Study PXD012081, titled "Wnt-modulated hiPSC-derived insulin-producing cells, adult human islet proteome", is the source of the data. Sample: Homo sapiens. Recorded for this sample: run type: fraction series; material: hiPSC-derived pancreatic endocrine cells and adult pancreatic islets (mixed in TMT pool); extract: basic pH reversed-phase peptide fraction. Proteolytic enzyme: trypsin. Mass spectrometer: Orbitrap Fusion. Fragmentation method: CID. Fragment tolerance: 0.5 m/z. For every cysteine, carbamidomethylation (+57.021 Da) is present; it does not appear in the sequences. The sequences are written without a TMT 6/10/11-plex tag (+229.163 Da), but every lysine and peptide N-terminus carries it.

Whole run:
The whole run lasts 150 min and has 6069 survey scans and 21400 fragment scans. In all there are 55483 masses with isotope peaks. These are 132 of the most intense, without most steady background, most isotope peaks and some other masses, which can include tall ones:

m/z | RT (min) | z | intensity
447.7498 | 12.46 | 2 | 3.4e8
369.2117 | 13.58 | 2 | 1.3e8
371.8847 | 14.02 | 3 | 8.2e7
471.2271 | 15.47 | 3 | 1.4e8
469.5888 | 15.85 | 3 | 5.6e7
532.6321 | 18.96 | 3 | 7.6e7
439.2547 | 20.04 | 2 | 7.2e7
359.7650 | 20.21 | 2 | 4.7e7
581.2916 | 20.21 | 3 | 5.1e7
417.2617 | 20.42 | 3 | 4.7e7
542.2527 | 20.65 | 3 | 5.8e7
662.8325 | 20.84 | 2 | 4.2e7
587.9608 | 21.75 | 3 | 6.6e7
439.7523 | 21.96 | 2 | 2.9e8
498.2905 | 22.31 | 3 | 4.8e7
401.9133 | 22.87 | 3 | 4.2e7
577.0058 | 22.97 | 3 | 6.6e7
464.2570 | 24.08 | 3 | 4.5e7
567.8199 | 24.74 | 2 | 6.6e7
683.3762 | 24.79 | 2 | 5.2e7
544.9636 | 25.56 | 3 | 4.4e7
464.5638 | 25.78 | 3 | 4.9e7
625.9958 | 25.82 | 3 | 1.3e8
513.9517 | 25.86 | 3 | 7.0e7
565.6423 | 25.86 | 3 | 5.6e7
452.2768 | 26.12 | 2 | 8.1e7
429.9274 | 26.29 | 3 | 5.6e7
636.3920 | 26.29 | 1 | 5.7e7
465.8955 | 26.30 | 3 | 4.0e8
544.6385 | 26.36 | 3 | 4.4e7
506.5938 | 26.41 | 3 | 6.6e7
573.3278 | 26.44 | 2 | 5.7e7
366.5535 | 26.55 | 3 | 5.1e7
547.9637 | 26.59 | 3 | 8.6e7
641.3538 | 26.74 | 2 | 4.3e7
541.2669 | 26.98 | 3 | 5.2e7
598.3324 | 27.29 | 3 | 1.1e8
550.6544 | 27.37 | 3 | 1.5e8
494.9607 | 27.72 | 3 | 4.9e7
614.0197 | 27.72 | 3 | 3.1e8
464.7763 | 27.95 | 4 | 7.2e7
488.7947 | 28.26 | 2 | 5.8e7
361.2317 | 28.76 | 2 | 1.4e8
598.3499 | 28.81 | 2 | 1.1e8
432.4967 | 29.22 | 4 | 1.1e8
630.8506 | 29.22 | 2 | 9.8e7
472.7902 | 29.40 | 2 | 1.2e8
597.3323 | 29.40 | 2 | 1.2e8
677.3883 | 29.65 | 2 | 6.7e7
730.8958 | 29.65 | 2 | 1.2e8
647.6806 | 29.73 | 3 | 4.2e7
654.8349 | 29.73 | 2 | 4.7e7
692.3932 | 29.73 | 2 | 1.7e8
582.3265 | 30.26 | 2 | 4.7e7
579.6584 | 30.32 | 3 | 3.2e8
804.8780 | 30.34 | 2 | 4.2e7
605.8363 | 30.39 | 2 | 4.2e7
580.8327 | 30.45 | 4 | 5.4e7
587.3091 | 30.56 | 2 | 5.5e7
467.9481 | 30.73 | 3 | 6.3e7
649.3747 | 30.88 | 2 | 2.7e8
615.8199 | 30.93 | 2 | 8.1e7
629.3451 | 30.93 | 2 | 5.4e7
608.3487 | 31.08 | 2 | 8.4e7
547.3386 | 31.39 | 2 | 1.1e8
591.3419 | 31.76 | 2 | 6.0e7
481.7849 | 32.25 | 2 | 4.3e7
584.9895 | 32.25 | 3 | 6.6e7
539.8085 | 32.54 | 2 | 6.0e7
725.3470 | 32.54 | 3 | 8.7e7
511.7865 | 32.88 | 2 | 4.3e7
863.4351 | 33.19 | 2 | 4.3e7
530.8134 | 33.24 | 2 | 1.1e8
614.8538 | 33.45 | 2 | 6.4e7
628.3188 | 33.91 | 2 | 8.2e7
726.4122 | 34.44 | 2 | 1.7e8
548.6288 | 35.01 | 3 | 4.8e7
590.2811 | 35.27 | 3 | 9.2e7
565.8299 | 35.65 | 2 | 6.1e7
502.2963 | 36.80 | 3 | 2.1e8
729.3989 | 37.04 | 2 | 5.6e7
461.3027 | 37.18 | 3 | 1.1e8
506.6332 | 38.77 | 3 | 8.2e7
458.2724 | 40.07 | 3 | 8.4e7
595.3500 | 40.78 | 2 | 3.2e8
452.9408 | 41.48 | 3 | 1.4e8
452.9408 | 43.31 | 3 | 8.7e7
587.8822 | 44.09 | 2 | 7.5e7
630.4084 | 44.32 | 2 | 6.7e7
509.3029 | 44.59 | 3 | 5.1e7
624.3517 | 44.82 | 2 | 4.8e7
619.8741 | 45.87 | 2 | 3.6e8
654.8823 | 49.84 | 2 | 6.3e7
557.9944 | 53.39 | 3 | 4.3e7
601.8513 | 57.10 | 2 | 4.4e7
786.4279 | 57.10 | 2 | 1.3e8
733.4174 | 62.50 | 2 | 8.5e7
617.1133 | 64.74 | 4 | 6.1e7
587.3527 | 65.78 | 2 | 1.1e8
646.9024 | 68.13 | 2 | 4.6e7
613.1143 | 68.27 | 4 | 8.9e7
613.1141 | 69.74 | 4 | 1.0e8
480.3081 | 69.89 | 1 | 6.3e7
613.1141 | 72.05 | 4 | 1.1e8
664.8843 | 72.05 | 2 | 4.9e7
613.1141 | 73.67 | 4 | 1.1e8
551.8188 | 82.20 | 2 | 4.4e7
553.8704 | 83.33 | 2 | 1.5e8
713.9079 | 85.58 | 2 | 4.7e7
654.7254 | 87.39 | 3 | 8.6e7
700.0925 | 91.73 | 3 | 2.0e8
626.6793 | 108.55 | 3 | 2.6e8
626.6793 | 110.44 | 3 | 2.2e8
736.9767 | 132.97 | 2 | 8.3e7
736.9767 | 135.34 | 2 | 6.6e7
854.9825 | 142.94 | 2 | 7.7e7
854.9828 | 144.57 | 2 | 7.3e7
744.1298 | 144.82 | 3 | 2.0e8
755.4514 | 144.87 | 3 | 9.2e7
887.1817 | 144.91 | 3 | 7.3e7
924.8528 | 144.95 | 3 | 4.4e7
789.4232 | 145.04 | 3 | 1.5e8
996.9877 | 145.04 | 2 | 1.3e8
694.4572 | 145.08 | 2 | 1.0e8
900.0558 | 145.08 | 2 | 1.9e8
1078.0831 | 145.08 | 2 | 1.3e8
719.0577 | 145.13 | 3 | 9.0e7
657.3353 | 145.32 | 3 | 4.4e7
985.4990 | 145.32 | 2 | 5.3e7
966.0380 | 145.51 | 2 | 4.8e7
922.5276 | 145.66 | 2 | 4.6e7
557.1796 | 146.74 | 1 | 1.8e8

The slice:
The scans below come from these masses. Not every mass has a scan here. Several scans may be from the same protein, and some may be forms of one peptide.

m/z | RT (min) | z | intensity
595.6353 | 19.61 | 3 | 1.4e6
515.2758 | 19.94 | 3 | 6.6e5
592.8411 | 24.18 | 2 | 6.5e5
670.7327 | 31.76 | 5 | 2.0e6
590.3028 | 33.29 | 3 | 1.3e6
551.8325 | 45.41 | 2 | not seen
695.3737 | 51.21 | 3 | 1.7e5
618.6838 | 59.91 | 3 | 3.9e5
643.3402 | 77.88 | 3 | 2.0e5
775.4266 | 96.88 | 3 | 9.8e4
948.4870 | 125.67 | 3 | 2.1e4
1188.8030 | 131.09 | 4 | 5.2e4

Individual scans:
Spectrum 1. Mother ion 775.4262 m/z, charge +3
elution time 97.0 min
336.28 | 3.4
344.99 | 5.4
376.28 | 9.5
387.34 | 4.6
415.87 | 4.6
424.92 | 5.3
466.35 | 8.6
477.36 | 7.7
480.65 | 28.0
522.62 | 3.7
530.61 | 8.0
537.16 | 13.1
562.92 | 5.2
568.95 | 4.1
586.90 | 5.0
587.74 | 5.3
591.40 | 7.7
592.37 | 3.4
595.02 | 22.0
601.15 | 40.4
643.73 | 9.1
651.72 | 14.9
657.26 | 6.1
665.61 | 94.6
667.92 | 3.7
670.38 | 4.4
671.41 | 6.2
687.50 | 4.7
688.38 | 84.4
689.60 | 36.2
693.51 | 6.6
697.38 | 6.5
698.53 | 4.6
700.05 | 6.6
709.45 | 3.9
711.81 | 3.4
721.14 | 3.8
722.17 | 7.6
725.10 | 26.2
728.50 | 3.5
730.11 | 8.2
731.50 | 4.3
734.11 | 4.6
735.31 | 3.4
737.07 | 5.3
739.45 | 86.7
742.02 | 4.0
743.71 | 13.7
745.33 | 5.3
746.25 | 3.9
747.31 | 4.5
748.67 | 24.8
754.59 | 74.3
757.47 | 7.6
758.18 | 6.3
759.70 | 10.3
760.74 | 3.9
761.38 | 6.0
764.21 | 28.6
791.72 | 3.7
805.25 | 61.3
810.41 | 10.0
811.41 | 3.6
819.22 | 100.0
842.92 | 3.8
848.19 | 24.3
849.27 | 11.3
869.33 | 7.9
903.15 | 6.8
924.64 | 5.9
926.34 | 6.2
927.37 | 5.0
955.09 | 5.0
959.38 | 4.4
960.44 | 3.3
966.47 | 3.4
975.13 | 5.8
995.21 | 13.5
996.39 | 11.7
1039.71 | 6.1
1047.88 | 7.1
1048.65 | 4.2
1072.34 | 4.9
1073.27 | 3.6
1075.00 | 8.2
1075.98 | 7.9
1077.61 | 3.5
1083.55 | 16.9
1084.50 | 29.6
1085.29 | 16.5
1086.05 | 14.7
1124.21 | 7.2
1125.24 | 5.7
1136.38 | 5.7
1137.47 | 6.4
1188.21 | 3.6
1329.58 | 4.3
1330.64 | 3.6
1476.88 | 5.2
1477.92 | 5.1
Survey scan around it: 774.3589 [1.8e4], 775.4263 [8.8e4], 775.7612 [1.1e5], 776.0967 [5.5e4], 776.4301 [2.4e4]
Best hit: WKGEIQEFCPNTK
Probability: 0.99
Ions assigned: y_1 (376.28), b_4 2+ (480.65), b_5 2+ (537.16), b_6 2+ (601.15), b_7 2+ (665.61), y_4 (688.38), b_8-H2O 2+ or b_8-NH3 2+ (730.11), a_2 (745.33), b_9-NH3 2+ or b_9-H2O 2+ (810.41), b_9 2+ (819.22), y_5 (848.19), y_5 isotope (849.27), b_4 (959.38), b_4 isotope (960.44), y_6 (995.21), b_5 (1072.34), b_5 isotope (1073.27), b_7 (1329.58), b_7 isotope (1330.64)

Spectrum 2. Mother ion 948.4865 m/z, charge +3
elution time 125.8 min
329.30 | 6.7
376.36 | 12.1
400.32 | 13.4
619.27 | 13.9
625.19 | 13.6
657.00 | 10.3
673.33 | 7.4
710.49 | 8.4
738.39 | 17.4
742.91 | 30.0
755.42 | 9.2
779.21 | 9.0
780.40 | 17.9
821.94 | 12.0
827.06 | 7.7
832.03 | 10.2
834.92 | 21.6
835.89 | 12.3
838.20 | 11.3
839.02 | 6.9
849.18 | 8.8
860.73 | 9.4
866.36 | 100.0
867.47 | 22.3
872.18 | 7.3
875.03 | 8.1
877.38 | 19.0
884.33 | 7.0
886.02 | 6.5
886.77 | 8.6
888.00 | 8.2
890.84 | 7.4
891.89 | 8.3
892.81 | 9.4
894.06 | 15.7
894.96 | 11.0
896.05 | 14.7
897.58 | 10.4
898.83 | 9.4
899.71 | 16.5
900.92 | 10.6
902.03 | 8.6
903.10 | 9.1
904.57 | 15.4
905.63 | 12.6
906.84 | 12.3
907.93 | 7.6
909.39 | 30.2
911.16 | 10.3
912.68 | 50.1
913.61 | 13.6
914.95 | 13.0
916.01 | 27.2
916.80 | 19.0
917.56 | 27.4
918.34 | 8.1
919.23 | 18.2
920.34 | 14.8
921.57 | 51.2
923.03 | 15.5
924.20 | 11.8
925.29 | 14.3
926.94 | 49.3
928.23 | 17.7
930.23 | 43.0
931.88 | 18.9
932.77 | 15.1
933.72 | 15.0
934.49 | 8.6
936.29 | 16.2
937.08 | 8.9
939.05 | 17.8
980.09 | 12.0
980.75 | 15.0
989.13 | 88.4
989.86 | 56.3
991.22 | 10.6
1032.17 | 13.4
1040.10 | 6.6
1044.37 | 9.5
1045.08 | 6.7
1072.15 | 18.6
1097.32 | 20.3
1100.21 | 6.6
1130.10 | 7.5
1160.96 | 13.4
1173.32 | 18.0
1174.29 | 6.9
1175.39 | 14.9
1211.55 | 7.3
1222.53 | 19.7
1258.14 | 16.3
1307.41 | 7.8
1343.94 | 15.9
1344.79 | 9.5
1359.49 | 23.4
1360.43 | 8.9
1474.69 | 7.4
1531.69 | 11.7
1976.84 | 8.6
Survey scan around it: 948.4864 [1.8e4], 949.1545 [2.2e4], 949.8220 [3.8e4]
Best hit: VAPQLQPPDHGDWTYEEQFK
Probability: 0.99
Ions assigned: b_1 (329.30), y_1 (376.36), b_2 (400.32), b_4 (625.19), b_10 2+ (657.00), b_5 (738.39), b_12 2+ (742.91), y_4 (780.40), b_13-H2O 2+ (827.06), y_11 2+ (834.92), b_6 (866.36), b_6 isotope (867.47), b_14-H2O 2+ (877.38), b_14 2+ (886.77), y_12 2+ (892.81), y_5 (909.39), y_14 2+ (989.13), y_6 (1072.15), b_17 2+ (1097.32), b_18 2+ (1160.96), y_7 (1173.32), y_7 isotope (1174.29), b_9 (1175.39), y_18 2+ (1222.53), y_19 2+ (1258.14), y_8 (1359.49), y_8 isotope (1360.43), y_9 (1474.69), y_10 (1531.69)

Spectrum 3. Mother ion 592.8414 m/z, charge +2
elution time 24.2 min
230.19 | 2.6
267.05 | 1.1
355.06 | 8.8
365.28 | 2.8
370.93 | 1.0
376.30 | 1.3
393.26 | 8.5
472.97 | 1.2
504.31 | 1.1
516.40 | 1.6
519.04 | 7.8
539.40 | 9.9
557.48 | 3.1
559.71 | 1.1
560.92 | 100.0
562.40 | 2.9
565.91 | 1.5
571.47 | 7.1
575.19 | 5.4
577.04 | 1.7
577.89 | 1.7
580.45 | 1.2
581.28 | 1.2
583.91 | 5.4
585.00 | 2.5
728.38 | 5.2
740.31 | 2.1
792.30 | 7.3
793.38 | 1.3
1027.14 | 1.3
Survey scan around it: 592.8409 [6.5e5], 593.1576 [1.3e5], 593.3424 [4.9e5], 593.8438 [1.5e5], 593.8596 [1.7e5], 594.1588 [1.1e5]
Best hit: unknown

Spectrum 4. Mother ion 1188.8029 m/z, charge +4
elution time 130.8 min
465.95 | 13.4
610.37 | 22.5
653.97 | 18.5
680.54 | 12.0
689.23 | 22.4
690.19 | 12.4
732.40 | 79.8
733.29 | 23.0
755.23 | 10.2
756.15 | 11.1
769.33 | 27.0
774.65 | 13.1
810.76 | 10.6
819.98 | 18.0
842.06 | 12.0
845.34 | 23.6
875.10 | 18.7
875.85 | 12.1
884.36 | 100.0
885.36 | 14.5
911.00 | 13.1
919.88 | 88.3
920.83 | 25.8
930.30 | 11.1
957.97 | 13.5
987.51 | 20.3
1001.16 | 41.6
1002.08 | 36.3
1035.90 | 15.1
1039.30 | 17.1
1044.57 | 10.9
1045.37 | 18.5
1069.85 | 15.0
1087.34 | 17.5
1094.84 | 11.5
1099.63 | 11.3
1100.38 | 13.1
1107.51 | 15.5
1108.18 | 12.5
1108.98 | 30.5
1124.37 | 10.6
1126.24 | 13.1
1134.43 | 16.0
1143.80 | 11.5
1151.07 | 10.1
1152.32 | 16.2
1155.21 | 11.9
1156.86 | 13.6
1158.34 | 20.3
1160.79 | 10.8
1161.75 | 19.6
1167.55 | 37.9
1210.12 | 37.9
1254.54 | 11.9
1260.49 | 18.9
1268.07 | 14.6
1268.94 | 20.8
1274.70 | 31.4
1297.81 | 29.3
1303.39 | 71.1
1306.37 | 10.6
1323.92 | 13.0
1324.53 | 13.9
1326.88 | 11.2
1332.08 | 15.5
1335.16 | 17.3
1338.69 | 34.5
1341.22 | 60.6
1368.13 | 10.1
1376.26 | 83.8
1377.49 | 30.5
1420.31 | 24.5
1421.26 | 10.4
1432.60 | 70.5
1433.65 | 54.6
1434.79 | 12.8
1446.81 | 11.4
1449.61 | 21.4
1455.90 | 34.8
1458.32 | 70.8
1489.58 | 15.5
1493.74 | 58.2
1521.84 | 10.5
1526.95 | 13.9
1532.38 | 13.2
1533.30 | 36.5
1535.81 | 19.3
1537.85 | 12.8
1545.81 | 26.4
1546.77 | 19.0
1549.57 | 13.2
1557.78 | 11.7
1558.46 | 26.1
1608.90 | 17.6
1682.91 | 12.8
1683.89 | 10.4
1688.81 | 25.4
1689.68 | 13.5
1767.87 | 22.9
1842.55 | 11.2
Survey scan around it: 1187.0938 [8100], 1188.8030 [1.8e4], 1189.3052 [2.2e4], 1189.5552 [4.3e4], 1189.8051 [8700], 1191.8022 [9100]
Best hit: TKLECESACTEAYSQSDEQYACHLGCQNQLPFAELR
Probability: 0.99
Ions assigned: b_4 2+ (465.95), b_6 2+ (610.37), b_7 2+ (653.97), y_6 (732.40), y_6 isotope (733.29), b_9 2+ (769.33), b_10 2+ (819.98), y_14 2+ (842.06), y_7 (845.34), b_11 2+ (884.36), b_12 2+ (919.88), b_15 2+ (1108.98), y_19 2+ (1167.55), b_17 2+ (1210.12), b_18 2+ (1274.70), b_29 3+ (1303.39), b_19 2+ (1338.69), b_30 3+ (1341.22), y_23 2+ (1376.26), b_20 2+ (1420.31), y_12 (1432.60), y_12 isotope (1433.65), b_21-H2O 2+ (1446.81), b_21 2+ (1455.90), b_22 2+ (1535.81), b_9 (1537.85), y_13 (1545.81), y_13 isotope (1546.77), y_26 2+ (1557.78), y_14 (1682.91), y_14 isotope (1683.89), b_11 (1767.87)

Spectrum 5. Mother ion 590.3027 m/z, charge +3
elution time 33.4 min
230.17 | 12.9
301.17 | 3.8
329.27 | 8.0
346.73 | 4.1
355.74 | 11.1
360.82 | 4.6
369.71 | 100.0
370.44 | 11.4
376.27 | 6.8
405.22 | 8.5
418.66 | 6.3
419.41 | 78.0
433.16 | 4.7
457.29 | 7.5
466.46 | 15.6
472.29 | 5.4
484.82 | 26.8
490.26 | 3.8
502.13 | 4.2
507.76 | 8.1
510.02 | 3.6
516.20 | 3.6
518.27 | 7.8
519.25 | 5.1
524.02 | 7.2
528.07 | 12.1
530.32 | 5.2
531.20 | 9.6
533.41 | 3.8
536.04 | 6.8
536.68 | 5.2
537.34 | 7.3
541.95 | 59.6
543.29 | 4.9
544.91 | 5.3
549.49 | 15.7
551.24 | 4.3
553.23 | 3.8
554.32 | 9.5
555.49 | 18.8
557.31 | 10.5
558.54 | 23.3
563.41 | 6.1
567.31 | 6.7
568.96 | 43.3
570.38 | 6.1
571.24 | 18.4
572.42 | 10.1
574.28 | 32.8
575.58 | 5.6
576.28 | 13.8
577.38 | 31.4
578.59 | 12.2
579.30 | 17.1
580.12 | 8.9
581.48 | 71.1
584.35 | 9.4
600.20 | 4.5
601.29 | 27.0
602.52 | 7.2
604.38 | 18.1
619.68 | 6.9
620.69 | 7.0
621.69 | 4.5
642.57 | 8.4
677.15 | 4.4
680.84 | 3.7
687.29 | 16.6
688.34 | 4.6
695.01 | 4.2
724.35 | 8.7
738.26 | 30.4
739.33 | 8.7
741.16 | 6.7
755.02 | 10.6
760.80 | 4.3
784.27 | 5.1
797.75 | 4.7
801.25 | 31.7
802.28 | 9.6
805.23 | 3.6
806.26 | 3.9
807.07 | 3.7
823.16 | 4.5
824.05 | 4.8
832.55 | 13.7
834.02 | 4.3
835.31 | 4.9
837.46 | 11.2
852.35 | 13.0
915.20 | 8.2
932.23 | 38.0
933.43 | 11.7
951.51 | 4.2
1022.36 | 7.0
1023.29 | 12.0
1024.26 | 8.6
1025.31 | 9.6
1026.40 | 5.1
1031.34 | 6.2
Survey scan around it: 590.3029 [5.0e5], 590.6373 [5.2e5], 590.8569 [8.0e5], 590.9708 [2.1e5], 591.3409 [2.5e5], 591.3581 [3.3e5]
Best hit: EIEHVMNVGNQNR
Probability: 0.99
Ions assigned: b_4 2+ (369.71), b_5 2+ (419.41), y_8 2+ (466.46), b_2 (472.29), b_6 2+ (484.82), y_9 2+ (516.20), y_4 (531.20), b_7 2+ (541.95), y_5-NH3 (571.24), b_3 (601.29), y_6 (687.29), y_6 isotope (688.34), b_4 (738.26), b_4 isotope (739.33), y_7 (801.25), y_7 isotope (802.28), b_5 (837.46), y_8 (932.23), y_8 isotope (933.43), y_9 (1031.34)

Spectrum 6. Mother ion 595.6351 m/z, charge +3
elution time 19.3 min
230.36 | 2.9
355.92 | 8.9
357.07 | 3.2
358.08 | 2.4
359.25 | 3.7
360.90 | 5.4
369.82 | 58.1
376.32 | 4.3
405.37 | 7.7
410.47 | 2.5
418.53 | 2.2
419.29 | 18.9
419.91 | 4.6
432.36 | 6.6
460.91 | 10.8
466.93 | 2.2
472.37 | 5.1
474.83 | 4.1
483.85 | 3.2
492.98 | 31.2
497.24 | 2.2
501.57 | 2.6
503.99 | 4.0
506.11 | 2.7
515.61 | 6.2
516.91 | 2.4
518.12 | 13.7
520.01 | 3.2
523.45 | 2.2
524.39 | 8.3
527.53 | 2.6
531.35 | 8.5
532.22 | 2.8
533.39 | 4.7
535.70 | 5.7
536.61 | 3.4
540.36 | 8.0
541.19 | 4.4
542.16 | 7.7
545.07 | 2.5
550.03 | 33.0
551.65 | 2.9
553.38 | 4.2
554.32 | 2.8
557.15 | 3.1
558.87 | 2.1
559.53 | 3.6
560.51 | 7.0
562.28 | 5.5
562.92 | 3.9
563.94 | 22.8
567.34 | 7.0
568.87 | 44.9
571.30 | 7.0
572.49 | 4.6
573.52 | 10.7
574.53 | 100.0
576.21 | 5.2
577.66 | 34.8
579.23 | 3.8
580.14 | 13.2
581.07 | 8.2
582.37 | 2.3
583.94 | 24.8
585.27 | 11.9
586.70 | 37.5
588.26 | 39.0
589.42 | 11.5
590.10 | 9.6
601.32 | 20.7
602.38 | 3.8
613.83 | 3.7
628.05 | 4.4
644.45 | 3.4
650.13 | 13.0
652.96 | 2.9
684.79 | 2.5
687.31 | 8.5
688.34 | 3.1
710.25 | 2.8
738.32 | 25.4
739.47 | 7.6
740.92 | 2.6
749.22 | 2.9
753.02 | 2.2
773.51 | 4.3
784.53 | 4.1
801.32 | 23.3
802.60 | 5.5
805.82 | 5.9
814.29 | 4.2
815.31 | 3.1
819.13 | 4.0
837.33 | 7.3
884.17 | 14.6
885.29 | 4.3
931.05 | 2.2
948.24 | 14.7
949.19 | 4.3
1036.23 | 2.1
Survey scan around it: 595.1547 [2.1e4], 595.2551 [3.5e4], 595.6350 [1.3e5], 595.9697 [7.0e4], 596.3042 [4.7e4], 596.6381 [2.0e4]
Relative to scan 5, this peptide measures about 16.00 Da heavier. Recurring here: that scan's b_3, b_4, b_4 2+, b_5, b_5 2+, y_4, y_6 and y_7. Moved by the same mass, divided by the ion's charge: scan 5's b_6 2+ to 492.98, b_7 2+ to 550.03, y_8 to 948.24, y_9 2+ to 524.39.
Best hit: EIEHVM(+15.99)NVGNQNR
Probability: 0.99
Ions assigned: b_1 (359.25), b_4 2+ (369.82), b_5 2+ (419.29), b_6 2+ (492.98), y_9 2+ (524.39), y_4 (531.35), y_4 isotope (532.22), b_7 2+ (550.03), y_5 (588.26), y_5 isotope (589.42), b_3 (601.32), b_3 isotope (602.38), b_10 2+ (684.79), y_6 (687.31), y_6 isotope (688.34), b_4 (738.32), b_4 isotope (739.47), y_7 (801.32), b_5 (837.33), y_8 (948.24), y_8 isotope (949.19)

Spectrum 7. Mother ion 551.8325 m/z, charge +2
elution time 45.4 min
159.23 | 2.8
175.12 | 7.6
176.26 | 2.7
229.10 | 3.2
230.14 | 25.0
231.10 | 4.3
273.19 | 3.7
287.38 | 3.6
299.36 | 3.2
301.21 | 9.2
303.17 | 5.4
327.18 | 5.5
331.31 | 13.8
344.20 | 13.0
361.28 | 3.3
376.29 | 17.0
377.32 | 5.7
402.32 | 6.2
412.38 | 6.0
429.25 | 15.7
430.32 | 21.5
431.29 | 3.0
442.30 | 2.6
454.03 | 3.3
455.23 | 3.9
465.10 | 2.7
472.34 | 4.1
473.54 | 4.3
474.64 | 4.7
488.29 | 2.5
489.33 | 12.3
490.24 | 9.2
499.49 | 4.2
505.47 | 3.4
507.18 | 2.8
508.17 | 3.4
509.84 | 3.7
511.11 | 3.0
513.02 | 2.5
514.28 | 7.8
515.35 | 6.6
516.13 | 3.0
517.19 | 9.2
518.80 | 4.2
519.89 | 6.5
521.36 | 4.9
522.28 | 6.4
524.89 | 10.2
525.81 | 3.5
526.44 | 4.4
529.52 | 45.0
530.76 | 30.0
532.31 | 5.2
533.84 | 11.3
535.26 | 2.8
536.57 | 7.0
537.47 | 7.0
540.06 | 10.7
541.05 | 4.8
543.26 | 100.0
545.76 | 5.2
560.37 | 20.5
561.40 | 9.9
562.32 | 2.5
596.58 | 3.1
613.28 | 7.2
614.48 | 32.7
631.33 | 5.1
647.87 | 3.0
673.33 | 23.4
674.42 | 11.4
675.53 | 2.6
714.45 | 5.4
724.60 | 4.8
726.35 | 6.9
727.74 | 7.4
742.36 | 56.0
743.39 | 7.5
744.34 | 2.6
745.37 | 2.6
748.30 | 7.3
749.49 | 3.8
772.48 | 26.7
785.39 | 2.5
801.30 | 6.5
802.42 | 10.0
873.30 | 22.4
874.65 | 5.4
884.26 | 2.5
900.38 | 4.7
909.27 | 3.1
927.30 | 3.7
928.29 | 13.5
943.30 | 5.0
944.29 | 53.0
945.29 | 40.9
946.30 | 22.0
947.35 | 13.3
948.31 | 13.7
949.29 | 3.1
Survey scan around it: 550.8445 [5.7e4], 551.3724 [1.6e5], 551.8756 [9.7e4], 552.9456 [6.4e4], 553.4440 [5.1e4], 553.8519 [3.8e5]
Best hit: TVIAQWR
Probability: 0.99
Ions assigned: imm. W (159.23), y_1 (175.12), a_1 (303.17), b_1 (331.31), y_2-NH3 (344.20), y_2 (361.28), a_2 (402.32), b_2-H2O (412.38), b_2 (430.32), b_2 isotope (431.29), y_3 (489.33), y_4 (560.37), y_4 isotope (561.40), b_4 (614.48), y_5 (673.33), y_5 isotope (674.42), b_5 (742.36), b_5 isotope (743.39), y_6 (772.48)

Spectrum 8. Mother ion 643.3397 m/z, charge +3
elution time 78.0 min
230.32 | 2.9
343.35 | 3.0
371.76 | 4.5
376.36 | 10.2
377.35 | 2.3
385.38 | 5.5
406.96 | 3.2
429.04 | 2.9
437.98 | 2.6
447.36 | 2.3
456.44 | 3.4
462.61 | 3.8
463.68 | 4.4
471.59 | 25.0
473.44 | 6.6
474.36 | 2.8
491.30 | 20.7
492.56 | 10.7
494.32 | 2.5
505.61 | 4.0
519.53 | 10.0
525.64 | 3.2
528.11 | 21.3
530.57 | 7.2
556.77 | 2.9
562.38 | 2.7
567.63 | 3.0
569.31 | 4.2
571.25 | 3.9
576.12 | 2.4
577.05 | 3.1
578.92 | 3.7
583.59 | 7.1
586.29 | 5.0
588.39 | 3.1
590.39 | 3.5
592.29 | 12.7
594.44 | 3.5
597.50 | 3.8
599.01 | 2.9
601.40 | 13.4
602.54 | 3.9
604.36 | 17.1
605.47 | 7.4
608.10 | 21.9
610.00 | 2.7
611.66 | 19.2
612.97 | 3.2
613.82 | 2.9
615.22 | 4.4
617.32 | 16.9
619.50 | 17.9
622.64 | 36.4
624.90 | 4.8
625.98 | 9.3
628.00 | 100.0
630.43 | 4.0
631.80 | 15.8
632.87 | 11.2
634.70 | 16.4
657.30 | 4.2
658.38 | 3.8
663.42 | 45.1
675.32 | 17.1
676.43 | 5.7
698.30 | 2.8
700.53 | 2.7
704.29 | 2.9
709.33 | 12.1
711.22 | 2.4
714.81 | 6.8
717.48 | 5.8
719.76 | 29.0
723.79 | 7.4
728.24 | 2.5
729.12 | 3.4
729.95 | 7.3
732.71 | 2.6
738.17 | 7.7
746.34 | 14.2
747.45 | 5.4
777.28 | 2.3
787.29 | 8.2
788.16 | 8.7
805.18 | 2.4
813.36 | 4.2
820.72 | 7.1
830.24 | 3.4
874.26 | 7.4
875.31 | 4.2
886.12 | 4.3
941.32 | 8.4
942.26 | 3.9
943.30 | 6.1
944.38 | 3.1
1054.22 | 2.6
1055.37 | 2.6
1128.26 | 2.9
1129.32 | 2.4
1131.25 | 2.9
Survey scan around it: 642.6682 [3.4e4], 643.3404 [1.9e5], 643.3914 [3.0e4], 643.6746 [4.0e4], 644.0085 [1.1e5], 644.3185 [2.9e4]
Best hit: GLSNPNELQAAIDSNR
Probability: 0.90
Ions assigned: y_3 (376.36), y_3 isotope (377.35), b_7 2+ (471.59), y_4 (491.30), b_8 2+ (528.11), b_9 2+ (592.29), b_4 (601.40), b_4 isotope (602.54), y_5 (604.36), y_5 isotope (605.47), y_6 (675.32), y_6 isotope (676.43), b_12 2+ (719.76), y_7 (746.34), y_7 isotope (747.45), b_7 (941.32), b_7 isotope (942.26)

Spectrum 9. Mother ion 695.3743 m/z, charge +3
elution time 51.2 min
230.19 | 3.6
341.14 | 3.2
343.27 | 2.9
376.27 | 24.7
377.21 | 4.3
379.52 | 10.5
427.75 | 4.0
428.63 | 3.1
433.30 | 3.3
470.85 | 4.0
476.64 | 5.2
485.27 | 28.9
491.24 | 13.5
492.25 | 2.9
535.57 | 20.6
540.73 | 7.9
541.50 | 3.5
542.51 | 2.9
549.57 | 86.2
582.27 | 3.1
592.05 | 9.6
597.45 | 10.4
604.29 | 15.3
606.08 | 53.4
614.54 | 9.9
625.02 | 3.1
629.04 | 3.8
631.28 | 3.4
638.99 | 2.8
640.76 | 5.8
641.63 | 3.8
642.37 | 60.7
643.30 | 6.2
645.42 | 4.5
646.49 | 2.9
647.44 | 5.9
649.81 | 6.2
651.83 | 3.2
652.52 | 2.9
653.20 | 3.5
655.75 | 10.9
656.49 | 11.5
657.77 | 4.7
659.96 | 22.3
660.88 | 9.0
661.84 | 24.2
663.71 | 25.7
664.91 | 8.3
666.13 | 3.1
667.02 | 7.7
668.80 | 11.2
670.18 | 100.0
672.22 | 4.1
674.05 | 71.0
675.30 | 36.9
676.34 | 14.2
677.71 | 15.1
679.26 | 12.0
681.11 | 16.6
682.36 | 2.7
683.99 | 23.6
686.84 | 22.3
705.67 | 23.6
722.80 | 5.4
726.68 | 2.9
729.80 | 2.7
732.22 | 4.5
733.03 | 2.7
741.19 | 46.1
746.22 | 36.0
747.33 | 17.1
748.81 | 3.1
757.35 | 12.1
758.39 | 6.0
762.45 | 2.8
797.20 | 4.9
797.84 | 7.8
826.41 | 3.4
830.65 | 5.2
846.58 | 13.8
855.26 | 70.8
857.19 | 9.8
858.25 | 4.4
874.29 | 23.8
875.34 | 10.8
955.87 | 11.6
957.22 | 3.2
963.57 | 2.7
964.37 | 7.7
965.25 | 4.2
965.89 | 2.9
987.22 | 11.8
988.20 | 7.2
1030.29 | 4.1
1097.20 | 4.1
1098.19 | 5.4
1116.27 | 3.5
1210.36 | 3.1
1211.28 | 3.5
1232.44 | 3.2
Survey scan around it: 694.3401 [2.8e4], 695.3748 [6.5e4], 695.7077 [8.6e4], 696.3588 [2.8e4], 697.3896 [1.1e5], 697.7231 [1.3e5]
Relative to scan 8, the neutral mass is about 156.10 Da heavier. The peaks in common include scan 8's y_3, y_4, y_5, y_6 and y_7. Shifted by that mass, divided by the ion's charge: scan 8's b_4 to 757.35 (b_5 here), b_7 2+ to 549.57 (b_8 2+ here), b_8 2+ to 606.08 (b_9 2+ here), b_9 2+ to 670.18 (b_10 2+ here).
Best hit: RGLSNPNELQAAIDSNR
Probability: 0.99
Ions assigned: y_3 (376.27), y_3 isotope (377.21), b_5 2+ (379.52), y_9-H2O 2+ or b_7 2+ (485.27), y_4 (491.24), y_4 isotope (492.25), b_8 2+ (549.57), y_5 (604.29), b_9 2+ (606.08), b_10 2+ (670.18), y_6 (675.30), y_6 isotope (676.34), b_11 2+ (705.67), b_12 2+ (741.19), y_7 (746.22), y_7 isotope (747.33), b_5 (757.35), b_5 isotope (758.39), b_14 2+ (855.26), y_8 (874.29), y_8 isotope (875.34), b_16 2+ (955.87)

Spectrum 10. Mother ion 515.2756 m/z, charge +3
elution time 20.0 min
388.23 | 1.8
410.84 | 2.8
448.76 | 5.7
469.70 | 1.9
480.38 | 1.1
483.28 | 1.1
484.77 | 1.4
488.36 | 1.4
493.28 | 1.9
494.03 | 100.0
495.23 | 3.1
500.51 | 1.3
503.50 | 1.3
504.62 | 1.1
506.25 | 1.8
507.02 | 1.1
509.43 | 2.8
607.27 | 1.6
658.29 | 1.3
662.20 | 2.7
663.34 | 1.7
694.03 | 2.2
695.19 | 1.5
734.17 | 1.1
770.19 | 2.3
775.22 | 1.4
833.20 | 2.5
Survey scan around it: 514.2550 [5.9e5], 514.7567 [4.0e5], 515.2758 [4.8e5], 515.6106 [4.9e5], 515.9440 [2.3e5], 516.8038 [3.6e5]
Best hit: unidentified

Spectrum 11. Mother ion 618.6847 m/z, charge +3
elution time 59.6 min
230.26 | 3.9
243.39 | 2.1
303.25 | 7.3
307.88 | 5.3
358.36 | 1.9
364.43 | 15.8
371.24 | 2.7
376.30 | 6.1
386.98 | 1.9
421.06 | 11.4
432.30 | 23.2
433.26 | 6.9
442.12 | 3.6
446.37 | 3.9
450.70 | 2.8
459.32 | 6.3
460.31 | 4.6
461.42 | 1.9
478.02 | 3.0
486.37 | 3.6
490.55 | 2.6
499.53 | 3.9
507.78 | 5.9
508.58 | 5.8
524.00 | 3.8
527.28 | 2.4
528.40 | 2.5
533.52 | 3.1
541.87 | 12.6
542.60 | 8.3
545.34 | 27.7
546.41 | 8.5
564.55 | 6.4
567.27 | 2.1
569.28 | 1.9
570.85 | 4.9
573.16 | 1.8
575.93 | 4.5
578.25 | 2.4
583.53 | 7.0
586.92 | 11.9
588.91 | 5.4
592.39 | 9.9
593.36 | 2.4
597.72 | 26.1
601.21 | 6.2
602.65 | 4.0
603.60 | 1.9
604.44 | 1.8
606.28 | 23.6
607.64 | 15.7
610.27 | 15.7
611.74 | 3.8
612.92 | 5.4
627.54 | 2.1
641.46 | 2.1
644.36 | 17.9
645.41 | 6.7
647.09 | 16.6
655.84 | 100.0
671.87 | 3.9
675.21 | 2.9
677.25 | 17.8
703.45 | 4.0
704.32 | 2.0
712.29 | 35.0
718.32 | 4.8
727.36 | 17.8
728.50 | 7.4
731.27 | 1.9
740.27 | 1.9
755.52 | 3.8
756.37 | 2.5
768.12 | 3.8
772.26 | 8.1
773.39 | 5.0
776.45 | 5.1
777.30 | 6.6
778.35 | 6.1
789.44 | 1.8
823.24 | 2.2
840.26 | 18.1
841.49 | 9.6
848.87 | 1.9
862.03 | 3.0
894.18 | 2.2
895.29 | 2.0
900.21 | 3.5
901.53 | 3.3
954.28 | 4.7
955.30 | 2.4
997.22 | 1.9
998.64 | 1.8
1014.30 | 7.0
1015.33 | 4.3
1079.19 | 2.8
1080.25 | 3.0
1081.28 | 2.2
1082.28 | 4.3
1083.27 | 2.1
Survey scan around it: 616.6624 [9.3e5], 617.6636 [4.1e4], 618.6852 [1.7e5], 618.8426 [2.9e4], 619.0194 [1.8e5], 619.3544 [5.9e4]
Best hit: QQQLLNQQVLEQR
Probability: 0.99
Ions assigned: y_2 (303.25), b_4 2+ (364.43), y_3 (432.30), y_3 isotope (433.26), b_2 (486.37), b_7 2+ (541.87), y_4 (545.34), y_4 isotope (546.41), b_8 2+ (606.28), y_5 (644.36), y_5 isotope (645.41), b_9 2+ (655.84), b_10 2+ (712.29), b_4 (727.36), b_4 isotope (728.50), y_6 (772.26), y_6 isotope (773.39), b_12 2+ or b_5 (840.26)

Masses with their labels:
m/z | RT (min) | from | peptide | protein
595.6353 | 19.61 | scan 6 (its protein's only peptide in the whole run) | EIEHVM(+15.99)NVGNQNR | KIF3B (rests on one peptide)
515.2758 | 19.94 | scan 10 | not assigned | -
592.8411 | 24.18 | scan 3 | not assigned | -
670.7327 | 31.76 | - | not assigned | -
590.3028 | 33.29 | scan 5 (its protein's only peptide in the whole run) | EIEHVMNVGNQNR | KIF3B (rests on one peptide)
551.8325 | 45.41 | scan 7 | TVIAQWR | FAAH
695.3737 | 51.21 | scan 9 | RGLSNPNELQAAIDSNR | ARID3A
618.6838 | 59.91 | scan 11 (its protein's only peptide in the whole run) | QQQLLNQQVLEQR | RFXAP (rests on one peptide)
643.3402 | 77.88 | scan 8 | GLSNPNELQAAIDSNR | ARID3A
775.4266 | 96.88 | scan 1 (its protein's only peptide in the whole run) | WKGEIQEFCPNTK | RND3 (rests on one peptide)
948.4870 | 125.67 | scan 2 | VAPQLQPPDHGDWTYEEQFK | ARID3A
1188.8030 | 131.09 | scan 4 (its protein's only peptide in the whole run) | TKLECESACTEAYSQSDEQYACHLGCQNQLPFAELR | TMEM59 (rests on one peptide)

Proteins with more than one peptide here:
- Scans 2, 8 and 9: 3 peptides of AT-rich interactive domain-containing protein 3A (ARID3A, Q99856). These scans cover residues 211-230 and 330-346 of its 593 residues.